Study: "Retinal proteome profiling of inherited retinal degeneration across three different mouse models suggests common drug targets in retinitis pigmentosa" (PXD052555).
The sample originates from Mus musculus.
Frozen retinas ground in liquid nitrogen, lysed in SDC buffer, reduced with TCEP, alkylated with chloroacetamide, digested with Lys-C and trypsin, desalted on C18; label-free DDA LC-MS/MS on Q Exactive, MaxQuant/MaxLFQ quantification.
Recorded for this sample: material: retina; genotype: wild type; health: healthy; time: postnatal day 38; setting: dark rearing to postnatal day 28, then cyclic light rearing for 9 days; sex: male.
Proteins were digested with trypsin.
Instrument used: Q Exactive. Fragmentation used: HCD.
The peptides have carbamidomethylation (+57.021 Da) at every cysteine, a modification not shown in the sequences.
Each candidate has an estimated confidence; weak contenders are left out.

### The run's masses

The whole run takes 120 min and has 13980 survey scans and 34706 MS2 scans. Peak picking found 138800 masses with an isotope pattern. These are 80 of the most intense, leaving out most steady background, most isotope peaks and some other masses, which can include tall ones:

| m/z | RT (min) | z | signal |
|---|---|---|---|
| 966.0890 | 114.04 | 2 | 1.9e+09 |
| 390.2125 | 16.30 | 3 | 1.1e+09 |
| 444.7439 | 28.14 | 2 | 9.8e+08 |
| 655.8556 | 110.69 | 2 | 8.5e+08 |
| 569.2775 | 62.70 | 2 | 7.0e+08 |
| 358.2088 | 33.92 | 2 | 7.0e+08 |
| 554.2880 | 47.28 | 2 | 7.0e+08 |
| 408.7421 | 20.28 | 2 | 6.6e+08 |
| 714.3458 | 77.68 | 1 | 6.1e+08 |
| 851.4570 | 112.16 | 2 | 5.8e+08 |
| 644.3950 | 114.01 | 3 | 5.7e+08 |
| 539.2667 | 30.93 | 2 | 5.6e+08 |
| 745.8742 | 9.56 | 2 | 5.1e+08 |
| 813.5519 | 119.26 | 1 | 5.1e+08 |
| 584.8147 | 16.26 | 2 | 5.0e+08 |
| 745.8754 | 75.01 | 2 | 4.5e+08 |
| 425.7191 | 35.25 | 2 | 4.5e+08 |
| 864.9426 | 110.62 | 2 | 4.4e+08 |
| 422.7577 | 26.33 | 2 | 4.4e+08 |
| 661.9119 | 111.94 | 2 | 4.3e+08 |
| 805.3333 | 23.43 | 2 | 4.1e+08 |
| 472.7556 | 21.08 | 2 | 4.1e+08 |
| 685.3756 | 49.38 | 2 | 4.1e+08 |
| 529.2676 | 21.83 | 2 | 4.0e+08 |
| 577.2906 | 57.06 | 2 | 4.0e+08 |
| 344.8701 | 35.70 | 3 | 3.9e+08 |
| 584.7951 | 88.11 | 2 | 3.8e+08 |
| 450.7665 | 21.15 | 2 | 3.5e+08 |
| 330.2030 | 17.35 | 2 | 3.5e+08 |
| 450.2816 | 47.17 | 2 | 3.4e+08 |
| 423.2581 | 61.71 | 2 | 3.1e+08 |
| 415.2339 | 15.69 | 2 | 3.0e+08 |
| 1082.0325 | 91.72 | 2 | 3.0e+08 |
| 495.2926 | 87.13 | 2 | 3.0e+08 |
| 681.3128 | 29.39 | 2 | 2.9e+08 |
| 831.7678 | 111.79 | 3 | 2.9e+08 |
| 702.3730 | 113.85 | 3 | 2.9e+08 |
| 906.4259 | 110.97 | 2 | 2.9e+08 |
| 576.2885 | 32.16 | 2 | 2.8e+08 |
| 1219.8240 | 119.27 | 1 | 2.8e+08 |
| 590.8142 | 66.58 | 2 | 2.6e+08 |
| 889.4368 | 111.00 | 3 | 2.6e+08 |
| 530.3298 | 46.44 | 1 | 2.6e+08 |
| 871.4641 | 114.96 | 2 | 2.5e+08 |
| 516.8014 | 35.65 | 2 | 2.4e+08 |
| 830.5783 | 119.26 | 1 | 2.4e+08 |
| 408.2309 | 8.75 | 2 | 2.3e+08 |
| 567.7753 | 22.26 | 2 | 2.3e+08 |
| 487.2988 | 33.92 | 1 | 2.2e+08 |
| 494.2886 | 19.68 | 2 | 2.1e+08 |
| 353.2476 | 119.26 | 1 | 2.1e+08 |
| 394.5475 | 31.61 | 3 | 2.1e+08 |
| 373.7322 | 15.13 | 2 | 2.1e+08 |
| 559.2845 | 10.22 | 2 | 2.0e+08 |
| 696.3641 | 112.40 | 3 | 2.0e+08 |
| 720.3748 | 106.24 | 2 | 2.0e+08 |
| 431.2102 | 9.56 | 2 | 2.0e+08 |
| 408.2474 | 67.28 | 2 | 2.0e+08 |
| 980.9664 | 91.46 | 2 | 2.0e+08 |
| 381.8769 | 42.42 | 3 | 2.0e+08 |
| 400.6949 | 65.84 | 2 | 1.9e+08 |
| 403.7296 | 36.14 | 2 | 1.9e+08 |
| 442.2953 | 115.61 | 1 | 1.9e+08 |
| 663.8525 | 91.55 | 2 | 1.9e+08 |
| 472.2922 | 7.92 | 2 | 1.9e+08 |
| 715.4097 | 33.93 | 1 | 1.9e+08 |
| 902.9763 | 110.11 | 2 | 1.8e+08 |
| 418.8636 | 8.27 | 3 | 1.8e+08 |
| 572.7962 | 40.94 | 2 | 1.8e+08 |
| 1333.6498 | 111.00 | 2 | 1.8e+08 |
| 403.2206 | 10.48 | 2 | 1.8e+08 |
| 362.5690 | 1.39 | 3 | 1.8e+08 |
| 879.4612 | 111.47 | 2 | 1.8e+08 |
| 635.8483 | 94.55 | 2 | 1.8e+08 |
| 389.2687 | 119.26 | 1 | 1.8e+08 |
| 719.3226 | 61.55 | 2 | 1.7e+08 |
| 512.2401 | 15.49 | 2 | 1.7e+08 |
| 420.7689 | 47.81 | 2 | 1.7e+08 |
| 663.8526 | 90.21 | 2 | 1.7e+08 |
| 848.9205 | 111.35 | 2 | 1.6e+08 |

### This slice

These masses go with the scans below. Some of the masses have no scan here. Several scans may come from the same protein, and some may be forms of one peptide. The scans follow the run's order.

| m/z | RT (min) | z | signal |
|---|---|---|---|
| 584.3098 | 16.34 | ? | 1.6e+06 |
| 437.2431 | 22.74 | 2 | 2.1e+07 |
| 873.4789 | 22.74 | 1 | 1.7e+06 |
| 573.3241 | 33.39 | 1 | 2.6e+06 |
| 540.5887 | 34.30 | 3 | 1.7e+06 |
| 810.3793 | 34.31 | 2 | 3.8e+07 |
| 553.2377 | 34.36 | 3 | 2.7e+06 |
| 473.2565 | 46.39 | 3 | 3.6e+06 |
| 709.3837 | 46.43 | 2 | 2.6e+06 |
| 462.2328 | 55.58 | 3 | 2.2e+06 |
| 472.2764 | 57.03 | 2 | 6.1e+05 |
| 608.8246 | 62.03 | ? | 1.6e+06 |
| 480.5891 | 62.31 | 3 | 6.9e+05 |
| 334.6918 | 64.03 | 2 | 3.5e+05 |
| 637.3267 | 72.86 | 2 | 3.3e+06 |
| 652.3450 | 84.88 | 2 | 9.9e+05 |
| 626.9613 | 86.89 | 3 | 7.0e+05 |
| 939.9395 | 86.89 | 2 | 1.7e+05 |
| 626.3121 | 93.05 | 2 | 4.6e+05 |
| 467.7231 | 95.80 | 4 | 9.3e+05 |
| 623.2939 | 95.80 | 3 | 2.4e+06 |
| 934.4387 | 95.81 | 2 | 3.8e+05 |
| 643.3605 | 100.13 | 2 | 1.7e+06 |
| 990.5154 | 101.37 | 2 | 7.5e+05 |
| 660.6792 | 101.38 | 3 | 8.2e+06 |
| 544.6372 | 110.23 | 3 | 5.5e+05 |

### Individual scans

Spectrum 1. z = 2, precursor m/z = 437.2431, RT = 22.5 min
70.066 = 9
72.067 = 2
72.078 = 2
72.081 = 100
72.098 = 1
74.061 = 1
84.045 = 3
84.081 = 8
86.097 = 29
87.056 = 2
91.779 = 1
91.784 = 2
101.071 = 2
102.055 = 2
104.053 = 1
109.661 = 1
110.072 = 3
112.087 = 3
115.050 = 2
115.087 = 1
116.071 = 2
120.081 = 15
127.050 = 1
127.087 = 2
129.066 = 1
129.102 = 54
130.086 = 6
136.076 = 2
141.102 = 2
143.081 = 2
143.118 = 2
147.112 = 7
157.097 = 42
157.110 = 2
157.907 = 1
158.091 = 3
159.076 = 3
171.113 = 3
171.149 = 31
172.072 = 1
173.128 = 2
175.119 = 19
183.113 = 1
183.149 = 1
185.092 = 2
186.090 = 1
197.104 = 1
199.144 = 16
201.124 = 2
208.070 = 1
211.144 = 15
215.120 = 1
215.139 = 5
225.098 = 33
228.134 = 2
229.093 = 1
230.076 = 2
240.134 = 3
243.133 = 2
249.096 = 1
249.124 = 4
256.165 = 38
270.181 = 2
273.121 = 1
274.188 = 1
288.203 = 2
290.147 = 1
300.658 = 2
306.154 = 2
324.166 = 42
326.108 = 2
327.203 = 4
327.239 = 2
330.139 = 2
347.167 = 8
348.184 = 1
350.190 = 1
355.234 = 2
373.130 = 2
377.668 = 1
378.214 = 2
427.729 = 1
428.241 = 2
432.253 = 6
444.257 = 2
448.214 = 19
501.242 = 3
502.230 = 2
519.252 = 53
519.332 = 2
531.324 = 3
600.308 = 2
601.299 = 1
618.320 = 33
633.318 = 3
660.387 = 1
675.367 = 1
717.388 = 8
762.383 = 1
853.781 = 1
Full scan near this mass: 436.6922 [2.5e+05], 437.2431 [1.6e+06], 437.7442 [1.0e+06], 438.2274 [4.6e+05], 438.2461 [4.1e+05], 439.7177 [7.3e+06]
Fragment matches:
V immonium	72.081
a2	129.102
y5	519.252
b2	157.097
b3	256.165
y6	618.320
internal VV-28	171.149
y1	175.119
y4	448.214
internal VV	199.144
y3	347.167
y7	717.388
internal VA	171.113
y1-17	158.091
y5-18	501.242
R-17 immonium	112.087
internal TG	159.076
y6-18	600.308
a4	327.239
internal VA-28	143.118
precursor-18^2	428.241
y6-18^2	300.658
y3-17	330.139
y1-18	157.110
b4	355.234
y5-17	502.230
internal VVA	270.181
y2	290.147
y6-17	601.299
T immonium	74.061
y7-18^2	350.190
y2-17	273.121
Peptide call: GVVVATGDR 0.99
From: Sodium/potassium-transporting ATPase subunit alpha-3 (Atp1a3, Q6PIC6)

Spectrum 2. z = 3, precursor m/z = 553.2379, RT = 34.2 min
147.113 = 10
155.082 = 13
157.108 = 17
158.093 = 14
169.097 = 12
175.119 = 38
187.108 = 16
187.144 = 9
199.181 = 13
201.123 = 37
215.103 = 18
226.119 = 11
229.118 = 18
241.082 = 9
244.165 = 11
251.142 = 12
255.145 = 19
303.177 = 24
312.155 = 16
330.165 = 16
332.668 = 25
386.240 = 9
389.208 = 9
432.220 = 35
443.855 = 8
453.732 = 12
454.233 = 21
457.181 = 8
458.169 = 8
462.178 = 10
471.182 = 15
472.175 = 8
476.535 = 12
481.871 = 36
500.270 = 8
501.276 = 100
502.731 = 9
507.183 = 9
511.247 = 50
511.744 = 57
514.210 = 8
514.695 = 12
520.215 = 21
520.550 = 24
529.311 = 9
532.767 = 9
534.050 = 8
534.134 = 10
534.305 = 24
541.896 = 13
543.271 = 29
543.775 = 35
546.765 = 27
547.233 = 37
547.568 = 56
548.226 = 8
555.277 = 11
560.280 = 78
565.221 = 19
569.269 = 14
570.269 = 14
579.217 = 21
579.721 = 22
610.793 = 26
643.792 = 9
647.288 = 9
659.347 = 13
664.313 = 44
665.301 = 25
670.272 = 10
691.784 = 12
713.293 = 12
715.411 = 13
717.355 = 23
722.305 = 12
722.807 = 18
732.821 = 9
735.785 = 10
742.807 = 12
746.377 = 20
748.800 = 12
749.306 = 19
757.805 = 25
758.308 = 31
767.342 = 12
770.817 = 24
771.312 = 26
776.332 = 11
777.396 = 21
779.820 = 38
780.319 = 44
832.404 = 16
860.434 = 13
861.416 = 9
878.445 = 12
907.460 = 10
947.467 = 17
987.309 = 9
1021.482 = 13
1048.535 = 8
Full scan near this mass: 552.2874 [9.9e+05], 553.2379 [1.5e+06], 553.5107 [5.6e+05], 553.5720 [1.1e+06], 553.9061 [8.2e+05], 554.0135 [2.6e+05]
Fragment matches:
y4	501.276
precursor-17^3	547.568
y14^2 M+1	780.319
y1	175.119
y14^2	779.820
precursor-18^3	547.233
y13^3	481.871
y14-17^2	771.312
y14^3 M+1	520.550
y14-18^2	770.817
y14^3	520.215
b2	215.103
y13^2 M+1	722.807
y1-18	157.108
a2	187.108
y8^2	471.182
y1-17	158.093
y13-18^2	713.293
y4^2	251.142
y13^2	722.305
y8-18^2	462.178
y12^3	443.855
Peptide call: VDNSSLTGESEPQTR, carrying a calcium ion in place of two protons (+37.947 Da) at an undetermined site 0.40
From: Sodium/potassium-transporting ATPase subunit alpha-3 (Atp1a3, Q6PIC6) (or a close relative), if the peptide is right

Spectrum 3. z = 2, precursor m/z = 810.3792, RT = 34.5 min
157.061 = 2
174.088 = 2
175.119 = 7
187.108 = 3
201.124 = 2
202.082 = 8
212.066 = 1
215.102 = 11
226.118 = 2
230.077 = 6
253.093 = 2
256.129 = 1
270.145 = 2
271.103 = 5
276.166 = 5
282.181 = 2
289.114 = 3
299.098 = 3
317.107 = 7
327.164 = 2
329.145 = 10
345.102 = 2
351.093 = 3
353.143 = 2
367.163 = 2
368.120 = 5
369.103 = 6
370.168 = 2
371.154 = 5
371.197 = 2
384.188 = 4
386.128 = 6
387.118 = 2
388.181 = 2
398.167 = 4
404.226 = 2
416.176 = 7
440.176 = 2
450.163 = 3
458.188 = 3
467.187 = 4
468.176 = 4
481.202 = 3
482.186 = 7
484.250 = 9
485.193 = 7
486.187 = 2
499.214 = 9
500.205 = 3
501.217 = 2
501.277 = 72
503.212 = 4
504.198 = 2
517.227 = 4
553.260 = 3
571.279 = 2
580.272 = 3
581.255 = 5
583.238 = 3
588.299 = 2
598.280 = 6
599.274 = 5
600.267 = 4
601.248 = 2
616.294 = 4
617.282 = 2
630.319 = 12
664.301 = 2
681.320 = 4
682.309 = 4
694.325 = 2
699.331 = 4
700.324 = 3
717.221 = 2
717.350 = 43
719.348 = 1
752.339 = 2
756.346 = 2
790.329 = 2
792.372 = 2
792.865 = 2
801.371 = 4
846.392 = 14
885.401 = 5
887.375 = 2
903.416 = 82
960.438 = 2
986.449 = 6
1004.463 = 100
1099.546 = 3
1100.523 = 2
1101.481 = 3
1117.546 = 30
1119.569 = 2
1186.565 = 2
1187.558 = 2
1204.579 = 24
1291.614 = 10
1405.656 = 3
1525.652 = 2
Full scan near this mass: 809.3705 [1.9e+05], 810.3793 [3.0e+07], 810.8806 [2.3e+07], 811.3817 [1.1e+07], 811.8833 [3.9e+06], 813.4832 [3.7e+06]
Fragment matches:
y9	1004.463
y4	501.277
y10	1117.546
y11	1204.579
y7	846.392
y5	630.319
b2	215.102
b3	329.145
y12	1291.614
y4-17	484.250
internal NS	202.082
y1	175.119
internal DNS	317.107
b4	416.176
b5-18	485.193
y9-18	986.449
internal DN	230.077
b6-18	598.280
y2	276.166
internal NSS-18	271.103
b9-18	885.401
precursor-18^2	801.371
b6	616.294
b5	503.212
b7-18	699.331
b4-18	398.167
internal DNS-18	299.098
a2	187.108
y10-18	1099.546
y13	1405.656
internal NSS	289.114
b5-17	486.187
y13-18^2	694.325
a6	588.299
a4	388.181
internal SL	201.124
y11-17	1187.558
y11-18	1186.565
y14-17^2	752.339
internal PQ	226.118
internal NS-28	174.088
y10-17	1100.523
b8-18	756.346
internal PQT	327.164
y3	404.226
Peptide call: VDNSSLTGESEPQTR 0.99
From: Sodium/potassium-transporting ATPase subunit alpha-3 (Atp1a3, Q6PIC6) (or a close relative)

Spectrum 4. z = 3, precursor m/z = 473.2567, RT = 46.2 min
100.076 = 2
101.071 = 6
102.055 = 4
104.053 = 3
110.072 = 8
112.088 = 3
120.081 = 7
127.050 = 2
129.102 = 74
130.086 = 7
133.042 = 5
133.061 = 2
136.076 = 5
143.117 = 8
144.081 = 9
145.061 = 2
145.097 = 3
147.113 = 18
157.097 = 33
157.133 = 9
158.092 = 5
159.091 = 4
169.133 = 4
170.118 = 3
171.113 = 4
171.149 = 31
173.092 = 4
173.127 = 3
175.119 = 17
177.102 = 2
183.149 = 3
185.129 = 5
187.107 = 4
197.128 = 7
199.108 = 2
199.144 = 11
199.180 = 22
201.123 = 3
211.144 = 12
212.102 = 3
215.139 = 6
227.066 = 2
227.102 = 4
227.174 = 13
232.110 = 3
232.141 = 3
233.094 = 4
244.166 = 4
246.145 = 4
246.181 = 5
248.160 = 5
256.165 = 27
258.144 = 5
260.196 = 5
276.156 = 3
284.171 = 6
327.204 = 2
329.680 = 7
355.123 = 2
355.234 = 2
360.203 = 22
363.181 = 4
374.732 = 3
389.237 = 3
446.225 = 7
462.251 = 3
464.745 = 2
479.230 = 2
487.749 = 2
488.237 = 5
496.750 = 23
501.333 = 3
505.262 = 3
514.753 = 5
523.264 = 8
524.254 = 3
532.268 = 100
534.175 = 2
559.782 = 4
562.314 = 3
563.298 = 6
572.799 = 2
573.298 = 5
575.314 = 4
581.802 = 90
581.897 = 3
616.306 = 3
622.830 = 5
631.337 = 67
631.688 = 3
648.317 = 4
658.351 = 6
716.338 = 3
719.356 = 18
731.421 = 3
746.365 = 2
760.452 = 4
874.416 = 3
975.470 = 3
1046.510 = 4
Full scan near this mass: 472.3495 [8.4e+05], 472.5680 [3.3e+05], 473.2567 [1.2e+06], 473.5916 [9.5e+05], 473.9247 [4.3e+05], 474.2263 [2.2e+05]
Relative to scan 1, this peptide measures about 544.28 Da heavier. Recurring here: scan 1's b2, b3, b4 and y1.
Fragment matches:
y10^2	532.268
y11^2	581.802
a2	129.102
y12^2	631.337
b2	157.097
internal VV-28	171.149
b3	256.165
y9^2	496.750
y6^2	360.203
y1	175.119
internal VV	199.144
y10-18^2	523.264
internal VA-28	143.117
y8^2	446.225
y5	563.298
y1-17	158.092
y9-17^2	488.237
y12-17^2	622.830
y3	363.181
y10-17	1046.510
internal AT	173.092
internal VA	171.113
internal TV	201.123
y9-17	975.470
M immonium	104.053
R-17 immonium	112.088
y4	462.251
y2	232.141
internal AT-28	145.097
y8-17	874.416
internal TV-28	173.127
y9-18^2	487.749
b4	355.234
y11-18^2	572.799
Peptide call: GVVVATGDRTVMGR 0.99
From: Sodium/potassium-transporting ATPase subunit alpha-3 (Atp1a3, Q6PIC6)

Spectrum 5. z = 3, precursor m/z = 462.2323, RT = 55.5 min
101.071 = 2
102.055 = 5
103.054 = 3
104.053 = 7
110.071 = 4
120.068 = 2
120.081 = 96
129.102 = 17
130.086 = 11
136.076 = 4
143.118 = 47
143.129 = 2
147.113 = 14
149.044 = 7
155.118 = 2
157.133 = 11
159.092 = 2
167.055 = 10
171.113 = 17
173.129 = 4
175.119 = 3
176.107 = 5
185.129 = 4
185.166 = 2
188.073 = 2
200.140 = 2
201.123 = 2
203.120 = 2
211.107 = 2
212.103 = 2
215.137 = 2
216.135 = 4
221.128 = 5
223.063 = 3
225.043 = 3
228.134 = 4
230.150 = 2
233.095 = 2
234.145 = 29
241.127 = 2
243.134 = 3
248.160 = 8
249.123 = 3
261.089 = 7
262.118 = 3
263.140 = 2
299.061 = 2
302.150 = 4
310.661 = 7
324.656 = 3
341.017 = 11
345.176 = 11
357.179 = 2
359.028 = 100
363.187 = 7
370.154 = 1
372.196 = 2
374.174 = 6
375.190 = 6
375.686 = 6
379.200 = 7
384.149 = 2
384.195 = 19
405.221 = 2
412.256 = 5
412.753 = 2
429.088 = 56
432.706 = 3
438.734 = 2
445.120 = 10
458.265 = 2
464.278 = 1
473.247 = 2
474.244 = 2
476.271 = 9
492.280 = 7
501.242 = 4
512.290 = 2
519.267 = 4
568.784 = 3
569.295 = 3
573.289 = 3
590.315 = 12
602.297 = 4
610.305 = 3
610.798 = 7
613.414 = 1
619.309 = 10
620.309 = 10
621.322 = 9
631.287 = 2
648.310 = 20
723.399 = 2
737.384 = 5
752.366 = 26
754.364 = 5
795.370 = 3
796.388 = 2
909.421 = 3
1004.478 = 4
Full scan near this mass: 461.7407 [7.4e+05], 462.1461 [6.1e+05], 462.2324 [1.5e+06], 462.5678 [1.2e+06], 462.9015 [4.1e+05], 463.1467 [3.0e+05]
Fragment matches:
F immonium	120.081
y2	234.145
b5	648.310
y1-18	129.102
y1	147.113
y5	590.315
y1-17	130.086
y3-18	345.176
y10^2	619.309
y4	476.271
y3	363.187
E immonium	102.055
a2	221.128
y6	737.384
b4	519.267
internal TRNE	501.242
y2-18	216.135
y10-18^2	610.305
b5^2	324.656
y9^2	568.784
b7	909.421
b2	249.123
y5-17	573.289
b3	405.221
internal NLE	357.179
b5-17	631.287
internal TRN	372.196
y4-18	458.265
Peptide call: FTRNEFNLESK 0.99
From: Ras-related protein Rab-11B (Rab11b, P46638) (or a close relative)

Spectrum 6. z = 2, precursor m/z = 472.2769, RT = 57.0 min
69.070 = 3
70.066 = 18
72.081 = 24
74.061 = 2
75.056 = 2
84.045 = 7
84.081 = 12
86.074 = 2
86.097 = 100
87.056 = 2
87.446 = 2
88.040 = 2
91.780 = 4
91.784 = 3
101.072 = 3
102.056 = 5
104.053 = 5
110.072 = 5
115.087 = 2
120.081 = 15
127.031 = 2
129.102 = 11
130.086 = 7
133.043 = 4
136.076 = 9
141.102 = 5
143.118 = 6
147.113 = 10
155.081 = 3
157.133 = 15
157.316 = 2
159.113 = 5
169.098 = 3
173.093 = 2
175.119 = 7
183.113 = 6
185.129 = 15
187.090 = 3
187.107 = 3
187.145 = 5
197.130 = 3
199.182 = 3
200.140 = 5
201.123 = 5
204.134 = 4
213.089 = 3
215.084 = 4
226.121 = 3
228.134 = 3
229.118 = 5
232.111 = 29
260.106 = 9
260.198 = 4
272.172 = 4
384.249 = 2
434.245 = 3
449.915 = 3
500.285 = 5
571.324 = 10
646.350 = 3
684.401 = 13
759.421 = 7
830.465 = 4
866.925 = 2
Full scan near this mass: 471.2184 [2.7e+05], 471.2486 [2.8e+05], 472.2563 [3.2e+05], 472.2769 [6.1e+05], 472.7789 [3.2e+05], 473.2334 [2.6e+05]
Fragment matches:
L/I immonium	86.097
b2	185.129
a2	157.133
K-17 immonium	84.081
y1-18	129.102
y1	147.113
y6	759.421
y1-17	130.086
E-18 immonium	84.045
E immonium	102.056
y2	260.198
y7	830.465
y5	646.350
Q immonium	101.072
Peptide call: IALEEQLK 0.98
From: ATPase family, AAA domain containing 2B (Atad2b, E9Q166)

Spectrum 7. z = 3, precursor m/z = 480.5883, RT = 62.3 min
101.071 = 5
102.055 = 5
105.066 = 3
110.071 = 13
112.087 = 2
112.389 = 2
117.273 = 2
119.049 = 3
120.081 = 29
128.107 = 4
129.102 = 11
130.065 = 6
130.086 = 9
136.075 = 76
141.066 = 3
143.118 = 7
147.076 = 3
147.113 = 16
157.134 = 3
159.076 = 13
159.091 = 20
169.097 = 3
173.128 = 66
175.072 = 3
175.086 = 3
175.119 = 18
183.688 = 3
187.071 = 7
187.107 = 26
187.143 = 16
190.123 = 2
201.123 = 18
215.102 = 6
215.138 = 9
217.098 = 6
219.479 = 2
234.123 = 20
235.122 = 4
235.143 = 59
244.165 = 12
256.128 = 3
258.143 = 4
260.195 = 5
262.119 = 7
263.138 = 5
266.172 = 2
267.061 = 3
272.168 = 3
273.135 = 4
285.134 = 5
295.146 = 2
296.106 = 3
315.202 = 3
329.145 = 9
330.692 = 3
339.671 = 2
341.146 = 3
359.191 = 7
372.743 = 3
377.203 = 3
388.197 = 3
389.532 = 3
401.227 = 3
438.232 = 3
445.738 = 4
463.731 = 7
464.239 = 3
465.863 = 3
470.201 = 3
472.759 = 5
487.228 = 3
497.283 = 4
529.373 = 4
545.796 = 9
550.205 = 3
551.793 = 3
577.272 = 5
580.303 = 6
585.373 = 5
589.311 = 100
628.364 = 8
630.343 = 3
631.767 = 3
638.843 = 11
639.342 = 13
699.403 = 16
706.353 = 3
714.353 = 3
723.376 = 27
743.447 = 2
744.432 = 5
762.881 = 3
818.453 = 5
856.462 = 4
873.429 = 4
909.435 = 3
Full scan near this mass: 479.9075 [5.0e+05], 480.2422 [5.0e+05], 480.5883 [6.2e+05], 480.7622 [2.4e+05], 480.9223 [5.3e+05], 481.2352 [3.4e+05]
Fragment matches:
y10^2	589.311
Y immonium	136.075
a2	235.143
y1	175.119
y11^2 M+1	639.342
y11^2	638.843
y9^2	545.796
y10-18^2	580.303
E immonium	102.055
b2	263.138
y7^2	445.738
y3-17	401.227
y5^2	330.692
R-17 immonium	112.087
y4^2	266.172
Peptide call: YVSSLTEEISRR 0.99
From: Protein ERGIC-53 (Lman1, Q9D0F3)

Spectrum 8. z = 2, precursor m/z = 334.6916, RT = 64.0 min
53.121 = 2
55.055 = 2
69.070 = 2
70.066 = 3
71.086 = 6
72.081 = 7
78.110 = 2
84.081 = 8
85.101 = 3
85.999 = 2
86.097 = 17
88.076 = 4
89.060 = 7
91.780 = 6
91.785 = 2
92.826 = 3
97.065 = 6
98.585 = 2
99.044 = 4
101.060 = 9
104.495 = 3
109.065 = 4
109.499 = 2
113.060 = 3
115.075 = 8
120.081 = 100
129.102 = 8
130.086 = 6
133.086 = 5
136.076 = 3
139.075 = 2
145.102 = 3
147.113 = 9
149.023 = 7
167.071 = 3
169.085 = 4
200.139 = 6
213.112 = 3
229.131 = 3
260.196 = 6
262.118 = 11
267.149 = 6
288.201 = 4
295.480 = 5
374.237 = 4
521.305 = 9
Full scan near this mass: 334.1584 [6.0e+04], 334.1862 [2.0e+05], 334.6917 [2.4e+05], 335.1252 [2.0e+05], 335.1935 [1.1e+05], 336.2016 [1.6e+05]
Fragment matches: -
Peptide call: unidentified

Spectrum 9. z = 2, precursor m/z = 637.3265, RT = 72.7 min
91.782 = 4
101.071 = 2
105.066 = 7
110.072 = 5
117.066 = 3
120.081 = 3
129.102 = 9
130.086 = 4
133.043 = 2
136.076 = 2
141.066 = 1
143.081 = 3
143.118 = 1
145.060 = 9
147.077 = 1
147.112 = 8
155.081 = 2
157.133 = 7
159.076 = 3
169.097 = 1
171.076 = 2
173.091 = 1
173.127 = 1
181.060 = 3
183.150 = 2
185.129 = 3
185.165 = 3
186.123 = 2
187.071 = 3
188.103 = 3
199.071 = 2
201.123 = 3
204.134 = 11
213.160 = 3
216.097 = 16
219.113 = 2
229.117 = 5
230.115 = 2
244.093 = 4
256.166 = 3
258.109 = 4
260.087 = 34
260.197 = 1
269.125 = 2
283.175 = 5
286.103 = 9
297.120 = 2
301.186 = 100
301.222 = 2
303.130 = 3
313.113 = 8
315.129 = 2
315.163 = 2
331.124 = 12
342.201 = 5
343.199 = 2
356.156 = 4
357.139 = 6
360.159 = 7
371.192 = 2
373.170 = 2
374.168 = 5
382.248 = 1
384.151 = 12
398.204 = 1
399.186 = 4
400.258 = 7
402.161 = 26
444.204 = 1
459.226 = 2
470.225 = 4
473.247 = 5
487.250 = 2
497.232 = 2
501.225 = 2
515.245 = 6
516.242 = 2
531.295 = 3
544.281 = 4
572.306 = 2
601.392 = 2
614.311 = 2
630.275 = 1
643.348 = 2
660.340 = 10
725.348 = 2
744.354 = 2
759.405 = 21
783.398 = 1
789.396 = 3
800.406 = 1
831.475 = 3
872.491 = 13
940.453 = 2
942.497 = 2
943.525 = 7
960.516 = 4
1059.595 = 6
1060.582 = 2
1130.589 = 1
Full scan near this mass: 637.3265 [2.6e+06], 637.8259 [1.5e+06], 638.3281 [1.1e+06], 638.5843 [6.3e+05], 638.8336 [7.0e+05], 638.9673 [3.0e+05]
Fragment matches:
y3	301.186
b3	260.087
b5	402.161
y7	759.405
y8	872.491
b4	331.124
b5-18	384.151
y2	204.134
y6	660.340
y1-18	129.102
b2	145.060
b4-18	313.113
y1	147.112
internal VEM	360.159
internal AI-28	157.133
y4	400.258
y9	943.525
b6	515.245
y3-18	283.175
internal IVE	342.201
internal VE	229.117
a5	374.168
internal GDA	244.093
internal DAA	258.109
y1-17	130.086
y5	531.295
internal DA	187.071
internal AAI	256.166
internal AI	185.129
internal DA-28	159.076
a4	303.130
a2	117.066
internal VE-28	201.123
internal IV	213.160
internal AA	143.081
internal IV-28	185.165
b6-18	497.232
a6	487.250
internal GDAA	315.129
internal DAAI	371.192
b7	614.311
internal PG	155.081
internal VEMV	459.226
y2-18	186.123
b8-18	725.348
Peptide call: SGDAAIVEMVPGK 0.99
From: Elongation factor 1-alpha 2 (Eef1a2, P62631)

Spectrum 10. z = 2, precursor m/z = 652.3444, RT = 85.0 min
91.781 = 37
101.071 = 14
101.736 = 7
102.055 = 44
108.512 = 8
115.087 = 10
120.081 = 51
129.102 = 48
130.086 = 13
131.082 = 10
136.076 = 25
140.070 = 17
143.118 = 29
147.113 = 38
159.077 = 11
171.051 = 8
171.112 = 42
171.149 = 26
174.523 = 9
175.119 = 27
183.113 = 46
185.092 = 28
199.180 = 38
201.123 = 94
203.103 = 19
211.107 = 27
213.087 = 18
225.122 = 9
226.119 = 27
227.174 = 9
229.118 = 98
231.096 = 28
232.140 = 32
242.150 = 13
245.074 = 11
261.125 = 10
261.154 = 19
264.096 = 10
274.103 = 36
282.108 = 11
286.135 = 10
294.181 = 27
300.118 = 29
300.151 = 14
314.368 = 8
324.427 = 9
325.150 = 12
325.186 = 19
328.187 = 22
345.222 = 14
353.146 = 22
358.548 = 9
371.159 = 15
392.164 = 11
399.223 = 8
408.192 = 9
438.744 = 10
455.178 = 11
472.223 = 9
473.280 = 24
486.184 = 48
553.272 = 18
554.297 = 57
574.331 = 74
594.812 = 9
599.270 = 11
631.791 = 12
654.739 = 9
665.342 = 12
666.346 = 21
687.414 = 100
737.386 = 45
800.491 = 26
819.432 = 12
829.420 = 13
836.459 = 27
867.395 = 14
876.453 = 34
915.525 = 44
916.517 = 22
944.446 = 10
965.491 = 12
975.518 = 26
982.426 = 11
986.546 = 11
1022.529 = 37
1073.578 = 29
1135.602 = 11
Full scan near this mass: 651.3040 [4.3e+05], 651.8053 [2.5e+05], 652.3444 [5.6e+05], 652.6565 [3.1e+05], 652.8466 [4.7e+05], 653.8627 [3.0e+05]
Fragment matches:
y6	687.414
y5	574.331
b5-18	486.184
a1	102.055
y8	915.525
internal SAD	274.103
y2	232.140
y10	1073.578
b3-18	300.118
b2	231.096
y1	175.119
y7	800.491
y4	473.280
a2	203.103
b2-18	213.087
b4-18	371.159
Q immonium	101.071
y3	345.222
y9	986.546
b6-18	599.270
Peptide call: ETSADILTQIGR 0.99
From: Voltage-gated monoatomic cation channel TMEM109 (Tmem109, Q3UBX0)

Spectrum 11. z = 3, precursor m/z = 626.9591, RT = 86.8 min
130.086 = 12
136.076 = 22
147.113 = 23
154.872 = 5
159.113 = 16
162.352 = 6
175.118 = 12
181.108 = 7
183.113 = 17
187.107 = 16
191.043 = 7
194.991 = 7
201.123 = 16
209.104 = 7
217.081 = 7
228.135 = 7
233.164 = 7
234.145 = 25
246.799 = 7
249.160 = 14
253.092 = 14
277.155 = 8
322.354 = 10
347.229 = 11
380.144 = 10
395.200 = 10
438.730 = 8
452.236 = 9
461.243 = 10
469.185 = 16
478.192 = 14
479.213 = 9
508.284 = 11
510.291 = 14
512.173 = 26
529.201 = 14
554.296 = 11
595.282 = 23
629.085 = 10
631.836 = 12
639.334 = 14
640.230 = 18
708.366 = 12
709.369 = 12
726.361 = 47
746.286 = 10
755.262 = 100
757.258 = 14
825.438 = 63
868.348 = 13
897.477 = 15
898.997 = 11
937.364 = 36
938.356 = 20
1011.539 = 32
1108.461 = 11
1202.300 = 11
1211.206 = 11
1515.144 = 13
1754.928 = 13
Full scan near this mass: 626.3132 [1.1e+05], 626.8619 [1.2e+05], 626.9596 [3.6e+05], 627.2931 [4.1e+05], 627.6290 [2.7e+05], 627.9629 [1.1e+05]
Fragment matches:
b7	755.262
y7	825.438
y6	726.361
b9-18	937.364
y9	1011.539
b5	512.173
y2	234.145
y1	147.113
Y immonium	136.076
b9-17	938.356
b6	640.230
internal IS-18	183.113
internal IS	201.123
internal SV-28	159.113
internal SV	187.107
b9-18^2	469.185
internal YI-28	249.160
b2	253.092
b9^2	478.192
y5	639.334
y4	510.291
b8	868.348
y1-17	130.086
y6-18	708.366
y10-17^2	554.296
y3	347.229
internal SEY	380.144
internal VSEY	479.213
internal YI	277.155
internal SE	217.081
Peptide call: HDSGDQDISVVSEYISK 0.99
From: 5'-nucleotidase (Nt5e, Q61503)

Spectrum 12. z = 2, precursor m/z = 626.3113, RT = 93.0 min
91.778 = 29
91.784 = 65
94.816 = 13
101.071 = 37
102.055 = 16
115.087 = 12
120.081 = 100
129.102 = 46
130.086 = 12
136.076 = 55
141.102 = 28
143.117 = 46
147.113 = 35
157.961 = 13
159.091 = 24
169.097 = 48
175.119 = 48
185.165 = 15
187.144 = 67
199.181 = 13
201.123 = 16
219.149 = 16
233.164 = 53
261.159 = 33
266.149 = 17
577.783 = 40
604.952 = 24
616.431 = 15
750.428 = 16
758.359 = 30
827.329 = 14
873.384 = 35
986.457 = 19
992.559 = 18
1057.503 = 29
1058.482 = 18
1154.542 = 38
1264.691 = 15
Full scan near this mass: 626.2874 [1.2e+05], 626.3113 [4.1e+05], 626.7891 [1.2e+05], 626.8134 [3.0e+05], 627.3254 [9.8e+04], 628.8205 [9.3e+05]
Fragment matches:
Y immonium	136.076
y1	175.119
y9^2	577.783
y9	1154.542
y6	873.384
y5	758.359
y8	1057.503
W immonium	159.091
y7	986.457
b3	266.149
Peptide call: PPAIDWAYYR 0.99
From: ATP synthase peripheral stalk subunit d, mitochondrial (Atp5pd, Q9DCX2)

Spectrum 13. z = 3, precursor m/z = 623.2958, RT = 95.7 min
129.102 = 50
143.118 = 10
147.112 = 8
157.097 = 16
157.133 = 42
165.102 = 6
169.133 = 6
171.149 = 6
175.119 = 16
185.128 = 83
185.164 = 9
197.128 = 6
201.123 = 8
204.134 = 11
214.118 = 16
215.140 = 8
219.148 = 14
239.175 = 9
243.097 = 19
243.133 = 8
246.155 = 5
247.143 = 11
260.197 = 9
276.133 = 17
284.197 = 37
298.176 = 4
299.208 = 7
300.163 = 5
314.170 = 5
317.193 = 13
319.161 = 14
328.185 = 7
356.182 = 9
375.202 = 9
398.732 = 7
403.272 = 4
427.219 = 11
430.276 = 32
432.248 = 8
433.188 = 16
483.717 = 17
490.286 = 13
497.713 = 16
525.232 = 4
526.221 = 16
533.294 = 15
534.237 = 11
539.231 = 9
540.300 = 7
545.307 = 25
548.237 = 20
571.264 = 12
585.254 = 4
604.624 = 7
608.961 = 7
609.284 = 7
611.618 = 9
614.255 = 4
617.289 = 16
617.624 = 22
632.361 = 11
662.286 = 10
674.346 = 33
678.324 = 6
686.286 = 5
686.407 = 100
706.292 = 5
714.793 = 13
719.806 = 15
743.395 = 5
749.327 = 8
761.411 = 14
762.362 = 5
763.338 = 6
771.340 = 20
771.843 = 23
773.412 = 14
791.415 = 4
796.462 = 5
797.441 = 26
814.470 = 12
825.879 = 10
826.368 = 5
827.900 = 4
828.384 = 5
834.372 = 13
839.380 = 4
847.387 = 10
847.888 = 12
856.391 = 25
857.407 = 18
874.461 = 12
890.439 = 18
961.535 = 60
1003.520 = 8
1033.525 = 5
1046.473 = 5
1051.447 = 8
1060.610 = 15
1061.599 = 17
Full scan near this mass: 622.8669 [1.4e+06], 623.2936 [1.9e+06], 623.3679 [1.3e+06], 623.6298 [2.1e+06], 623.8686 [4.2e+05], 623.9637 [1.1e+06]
Fragment matches:
a2	129.102
internal GII	284.197
y6	674.346
y4	430.276
y16^2	856.391
y5	545.307
y14^2 M+1	771.843
precursor-17^3	617.624
y14^2	771.340
precursor-18^3	617.289
b3	214.118
y1	175.119
b2	157.097
y7	773.412
y3	317.193
y13^2	714.793
y16-17^2	847.888
y16^3	571.264
y8	874.461
y16-18^2	847.387
y13-17^2	706.292
y3-17	300.163
y2	246.155
Peptide call: GVGIISEGNETVEDIAAR and a calcium ion in place of two protons (+37.947 Da), position not fixed by the fragments 0.90
From: Sodium/potassium-transporting ATPase subunit alpha-3 (Atp1a3, Q6PIC6) (or a close relative)

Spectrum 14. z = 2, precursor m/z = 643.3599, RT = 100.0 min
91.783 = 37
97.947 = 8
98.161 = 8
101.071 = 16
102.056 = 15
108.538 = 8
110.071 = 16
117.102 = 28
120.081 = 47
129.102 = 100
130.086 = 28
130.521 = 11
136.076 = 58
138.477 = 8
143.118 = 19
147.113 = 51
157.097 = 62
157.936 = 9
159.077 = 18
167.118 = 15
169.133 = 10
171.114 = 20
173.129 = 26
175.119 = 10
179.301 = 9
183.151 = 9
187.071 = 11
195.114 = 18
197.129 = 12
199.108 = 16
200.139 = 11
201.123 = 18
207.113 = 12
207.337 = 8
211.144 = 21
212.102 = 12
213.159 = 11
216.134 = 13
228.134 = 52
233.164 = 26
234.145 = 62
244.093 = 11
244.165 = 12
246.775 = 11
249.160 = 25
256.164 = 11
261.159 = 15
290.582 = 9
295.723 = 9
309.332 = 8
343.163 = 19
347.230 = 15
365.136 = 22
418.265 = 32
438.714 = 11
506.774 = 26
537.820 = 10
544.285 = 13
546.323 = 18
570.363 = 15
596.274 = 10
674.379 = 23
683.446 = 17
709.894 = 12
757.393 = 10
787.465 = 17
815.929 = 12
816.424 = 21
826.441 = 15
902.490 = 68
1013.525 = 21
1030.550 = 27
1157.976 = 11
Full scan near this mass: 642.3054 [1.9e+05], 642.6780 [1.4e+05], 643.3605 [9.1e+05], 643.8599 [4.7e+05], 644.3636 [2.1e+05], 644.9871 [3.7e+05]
Fragment matches:
a2	129.102
y8	902.490
y2	234.145
b2	157.097
y1	147.113
y4	418.265
y1-17	130.086
y9	1030.550
y9-18^2	506.774
y6	674.379
y9-17	1013.525
y5	546.323
y7	787.465
Q immonium	101.071
y3	347.230
y2-18	216.134
b3	256.164
Peptide call: GVVQDLQQAISK 0.99
From: Elongation factor 1-delta (Eef1d, P57776)

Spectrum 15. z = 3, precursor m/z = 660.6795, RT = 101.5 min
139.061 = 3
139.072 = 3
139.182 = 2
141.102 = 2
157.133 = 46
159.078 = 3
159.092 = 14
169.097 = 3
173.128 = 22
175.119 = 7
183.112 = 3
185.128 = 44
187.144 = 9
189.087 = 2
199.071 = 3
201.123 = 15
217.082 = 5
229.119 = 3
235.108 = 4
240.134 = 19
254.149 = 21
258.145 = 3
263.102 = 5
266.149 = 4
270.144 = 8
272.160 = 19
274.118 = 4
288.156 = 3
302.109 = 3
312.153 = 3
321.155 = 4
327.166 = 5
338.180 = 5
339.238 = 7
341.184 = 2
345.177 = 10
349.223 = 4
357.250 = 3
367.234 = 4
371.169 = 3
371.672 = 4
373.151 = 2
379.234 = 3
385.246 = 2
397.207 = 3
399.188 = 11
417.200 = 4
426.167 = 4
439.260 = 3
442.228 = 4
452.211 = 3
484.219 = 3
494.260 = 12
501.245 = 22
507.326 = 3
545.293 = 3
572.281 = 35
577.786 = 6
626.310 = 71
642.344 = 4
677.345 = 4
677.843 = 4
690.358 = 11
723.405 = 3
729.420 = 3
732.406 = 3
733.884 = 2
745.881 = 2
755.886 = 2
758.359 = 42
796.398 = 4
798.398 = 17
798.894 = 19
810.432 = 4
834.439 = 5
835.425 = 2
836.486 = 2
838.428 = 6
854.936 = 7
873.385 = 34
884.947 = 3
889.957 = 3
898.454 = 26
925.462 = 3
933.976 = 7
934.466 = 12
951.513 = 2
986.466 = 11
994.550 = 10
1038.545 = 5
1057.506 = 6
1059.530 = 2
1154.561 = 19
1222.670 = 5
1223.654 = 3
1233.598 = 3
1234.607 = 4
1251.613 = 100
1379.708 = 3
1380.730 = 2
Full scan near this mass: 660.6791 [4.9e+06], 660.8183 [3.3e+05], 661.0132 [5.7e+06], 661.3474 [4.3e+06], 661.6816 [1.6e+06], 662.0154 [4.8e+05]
Compared with scan 12, this peptide measures about 728.41 Da heavier. Shared peaks include that scan's y1, y5, y6, y7, y8, y9 and y9^2. Moved by the same mass: scan 12's b3 to 994.550 (b10 here).
Fragment matches:
y10	1251.613
y10^2	626.310
a2	157.133
b2	185.128
y5	758.359
y4	572.281
y6	873.385
y15^2	898.454
y3	501.245
internal SL-28	173.128
b3-18	254.149
b3	272.160
y13^2 M+1	798.894
y9	1154.561
internal EK-18	240.134
y13^2	798.398
internal SL	201.123
W immonium	159.092
internal PPAID	494.260
y11^2	690.358
y7	986.466
internal SEK	345.177
b10	994.550
internal SLS-18	270.144
y1	175.119
y16^2	933.976
y14^2	854.936
y8	1057.506
y9^2	577.786
b12	1222.670
internal SEK-18	327.166
internal SE	217.082
y2	338.180
internal SLSE	417.200
internal SEKP	442.228
b4-18	367.234
y10-18 M+1	1234.607
internal PPA	266.149
internal AY	235.108
y2-17	321.155
y10-18	1233.598
y11	1379.708
internal PAID	397.207
y3-17	484.219
internal SE-18	199.071
y5-17^2	371.169
internal PPAI	379.234
a4	357.250
internal SL-18	183.112
internal PA	169.097
internal SLS	288.156
b7	729.420
internal EK	258.145
internal AS	159.078
internal ID	229.119
y16-17^2	925.462
b4	385.246
internal PA-28	141.102
y12-18^2	745.881
internal DWA	373.151
internal SE-28	189.087
Peptide call: LASLSEKPPAIDWAYYR 0.99
From: ATP synthase peripheral stalk subunit d, mitochondrial (Atp5pd, Q9DCX2)

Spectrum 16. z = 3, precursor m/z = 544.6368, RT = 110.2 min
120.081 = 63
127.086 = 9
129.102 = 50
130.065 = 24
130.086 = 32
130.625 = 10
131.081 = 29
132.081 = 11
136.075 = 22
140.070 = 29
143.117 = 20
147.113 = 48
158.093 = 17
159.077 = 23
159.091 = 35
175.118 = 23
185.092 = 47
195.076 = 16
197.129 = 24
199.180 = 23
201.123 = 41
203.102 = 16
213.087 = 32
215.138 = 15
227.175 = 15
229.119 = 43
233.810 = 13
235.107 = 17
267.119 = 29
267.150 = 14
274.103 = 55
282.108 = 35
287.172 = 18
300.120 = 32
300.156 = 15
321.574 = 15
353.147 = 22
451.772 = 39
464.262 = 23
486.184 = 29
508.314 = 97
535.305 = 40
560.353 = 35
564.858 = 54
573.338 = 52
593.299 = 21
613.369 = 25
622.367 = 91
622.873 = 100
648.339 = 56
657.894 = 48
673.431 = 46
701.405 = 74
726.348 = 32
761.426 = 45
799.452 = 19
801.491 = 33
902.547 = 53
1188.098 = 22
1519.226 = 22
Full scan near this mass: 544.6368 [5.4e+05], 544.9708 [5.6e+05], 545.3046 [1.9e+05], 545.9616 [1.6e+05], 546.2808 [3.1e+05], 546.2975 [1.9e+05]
Against scan 10, this peptide measures about 328.21 Da heavier. Shifted by that mass: that scan's y2 to 560.353 (y5 here), y3 to 673.431 (y6 here), y4 to 801.491 (y7 here), y5 to 902.547 (y8 here).
Fragment matches:
y11^2 M+1	622.873
y9^2	508.314
y11^2	622.367
y13^2	701.405
internal SAD	274.103
y10^2	564.858
y8	902.547
y1-18	129.102
y12^2	657.894
y1	147.113
y6	673.431
y8^2	451.772
y5	560.353
y7	801.491
y1-17	130.086
b3-18	300.120
b2-18	213.087
b5-18	486.184
y11-18^2	613.369
a2	203.102
internal ADI	300.156
Peptide call: ETSADILTQIGRSLK 0.99
From: Voltage-gated monoatomic cation channel TMEM109 (Tmem109, Q3UBX0)

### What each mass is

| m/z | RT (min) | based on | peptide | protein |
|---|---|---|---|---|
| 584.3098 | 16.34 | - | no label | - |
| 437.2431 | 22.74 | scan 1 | GVVVATGDR | Atp1a3 |
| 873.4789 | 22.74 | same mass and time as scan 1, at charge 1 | GVVVATGDR | Atp1a3 |
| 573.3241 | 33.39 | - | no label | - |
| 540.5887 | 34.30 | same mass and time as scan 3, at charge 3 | VDNSSLTGESEPQTR | Atp1a3 (or a close relative) |
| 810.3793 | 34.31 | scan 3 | VDNSSLTGESEPQTR | Atp1a3 (or a close relative) |
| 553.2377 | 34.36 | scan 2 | VDNSSLTGESEPQTR with a calcium ion in place of two protons (+37.947 Da) (unlocalised) (only a guess) | Atp1a3 (or a close relative), if the peptide is right |
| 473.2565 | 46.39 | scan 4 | GVVVATGDRTVMGR | Atp1a3 |
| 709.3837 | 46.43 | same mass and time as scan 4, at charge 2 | GVVVATGDRTVMGR | Atp1a3 |
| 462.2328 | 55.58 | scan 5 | FTRNEFNLESK | Rab11b (or a close relative) |
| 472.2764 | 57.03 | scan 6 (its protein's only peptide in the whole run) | IALEEQLK | Atad2b (rests on one peptide) |
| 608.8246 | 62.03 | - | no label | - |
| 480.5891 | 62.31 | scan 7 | YVSSLTEEISRR | Lman1 |
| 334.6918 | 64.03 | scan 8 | no label | - |
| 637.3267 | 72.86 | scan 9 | SGDAAIVEMVPGK | Eef1a2 |
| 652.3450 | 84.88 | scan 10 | ETSADILTQIGR | Tmem109 |
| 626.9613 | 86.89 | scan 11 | HDSGDQDISVVSEYISK | Nt5e |
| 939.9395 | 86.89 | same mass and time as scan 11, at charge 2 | HDSGDQDISVVSEYISK | Nt5e |
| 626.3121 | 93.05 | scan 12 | PPAIDWAYYR | Atp5pd |
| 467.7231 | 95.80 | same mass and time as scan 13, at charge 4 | GVGIISEGNETVEDIAAR + a calcium ion in place of two protons (+37.947 Da) (site open) | Atp1a3 (or a close relative) |
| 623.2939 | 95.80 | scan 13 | GVGIISEGNETVEDIAAR, carrying a calcium ion in place of two protons (+37.947 Da) at an undetermined site | Atp1a3 (or a close relative) |
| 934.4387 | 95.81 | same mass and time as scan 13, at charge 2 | GVGIISEGNETVEDIAAR with a calcium ion in place of two protons (+37.947 Da) (unlocalised) | Atp1a3 (or a close relative) |
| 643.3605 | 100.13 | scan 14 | GVVQDLQQAISK | Eef1d |
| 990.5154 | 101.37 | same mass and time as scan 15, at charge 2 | LASLSEKPPAIDWAYYR | Atp5pd |
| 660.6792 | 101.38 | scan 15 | LASLSEKPPAIDWAYYR | Atp5pd |
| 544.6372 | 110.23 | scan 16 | ETSADILTQIGRSLK | Tmem109 |

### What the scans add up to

- Scans 1, 3, 4 and 13: 4 peptides of Sodium/potassium-transporting ATPase subunit alpha-3 (Atp1a3, Q6PIC6). These scans cover residues 203-217, 246-259 and 620-637 of its 1013 residues. 2 of the peptides could also come from a close relative. Scan 2 may belong here too.
- Scans 10 and 16: 2 peptides of Voltage-gated monoatomic cation channel TMEM109 (Tmem109, Q3UBX0). These scans cover residues 48-62 of its 243 residues.
- Scans 12 and 15: 2 peptides of ATP synthase peripheral stalk subunit d, mitochondrial (Atp5pd, Q9DCX2). These scans cover residues 42-58 of its 161 residues.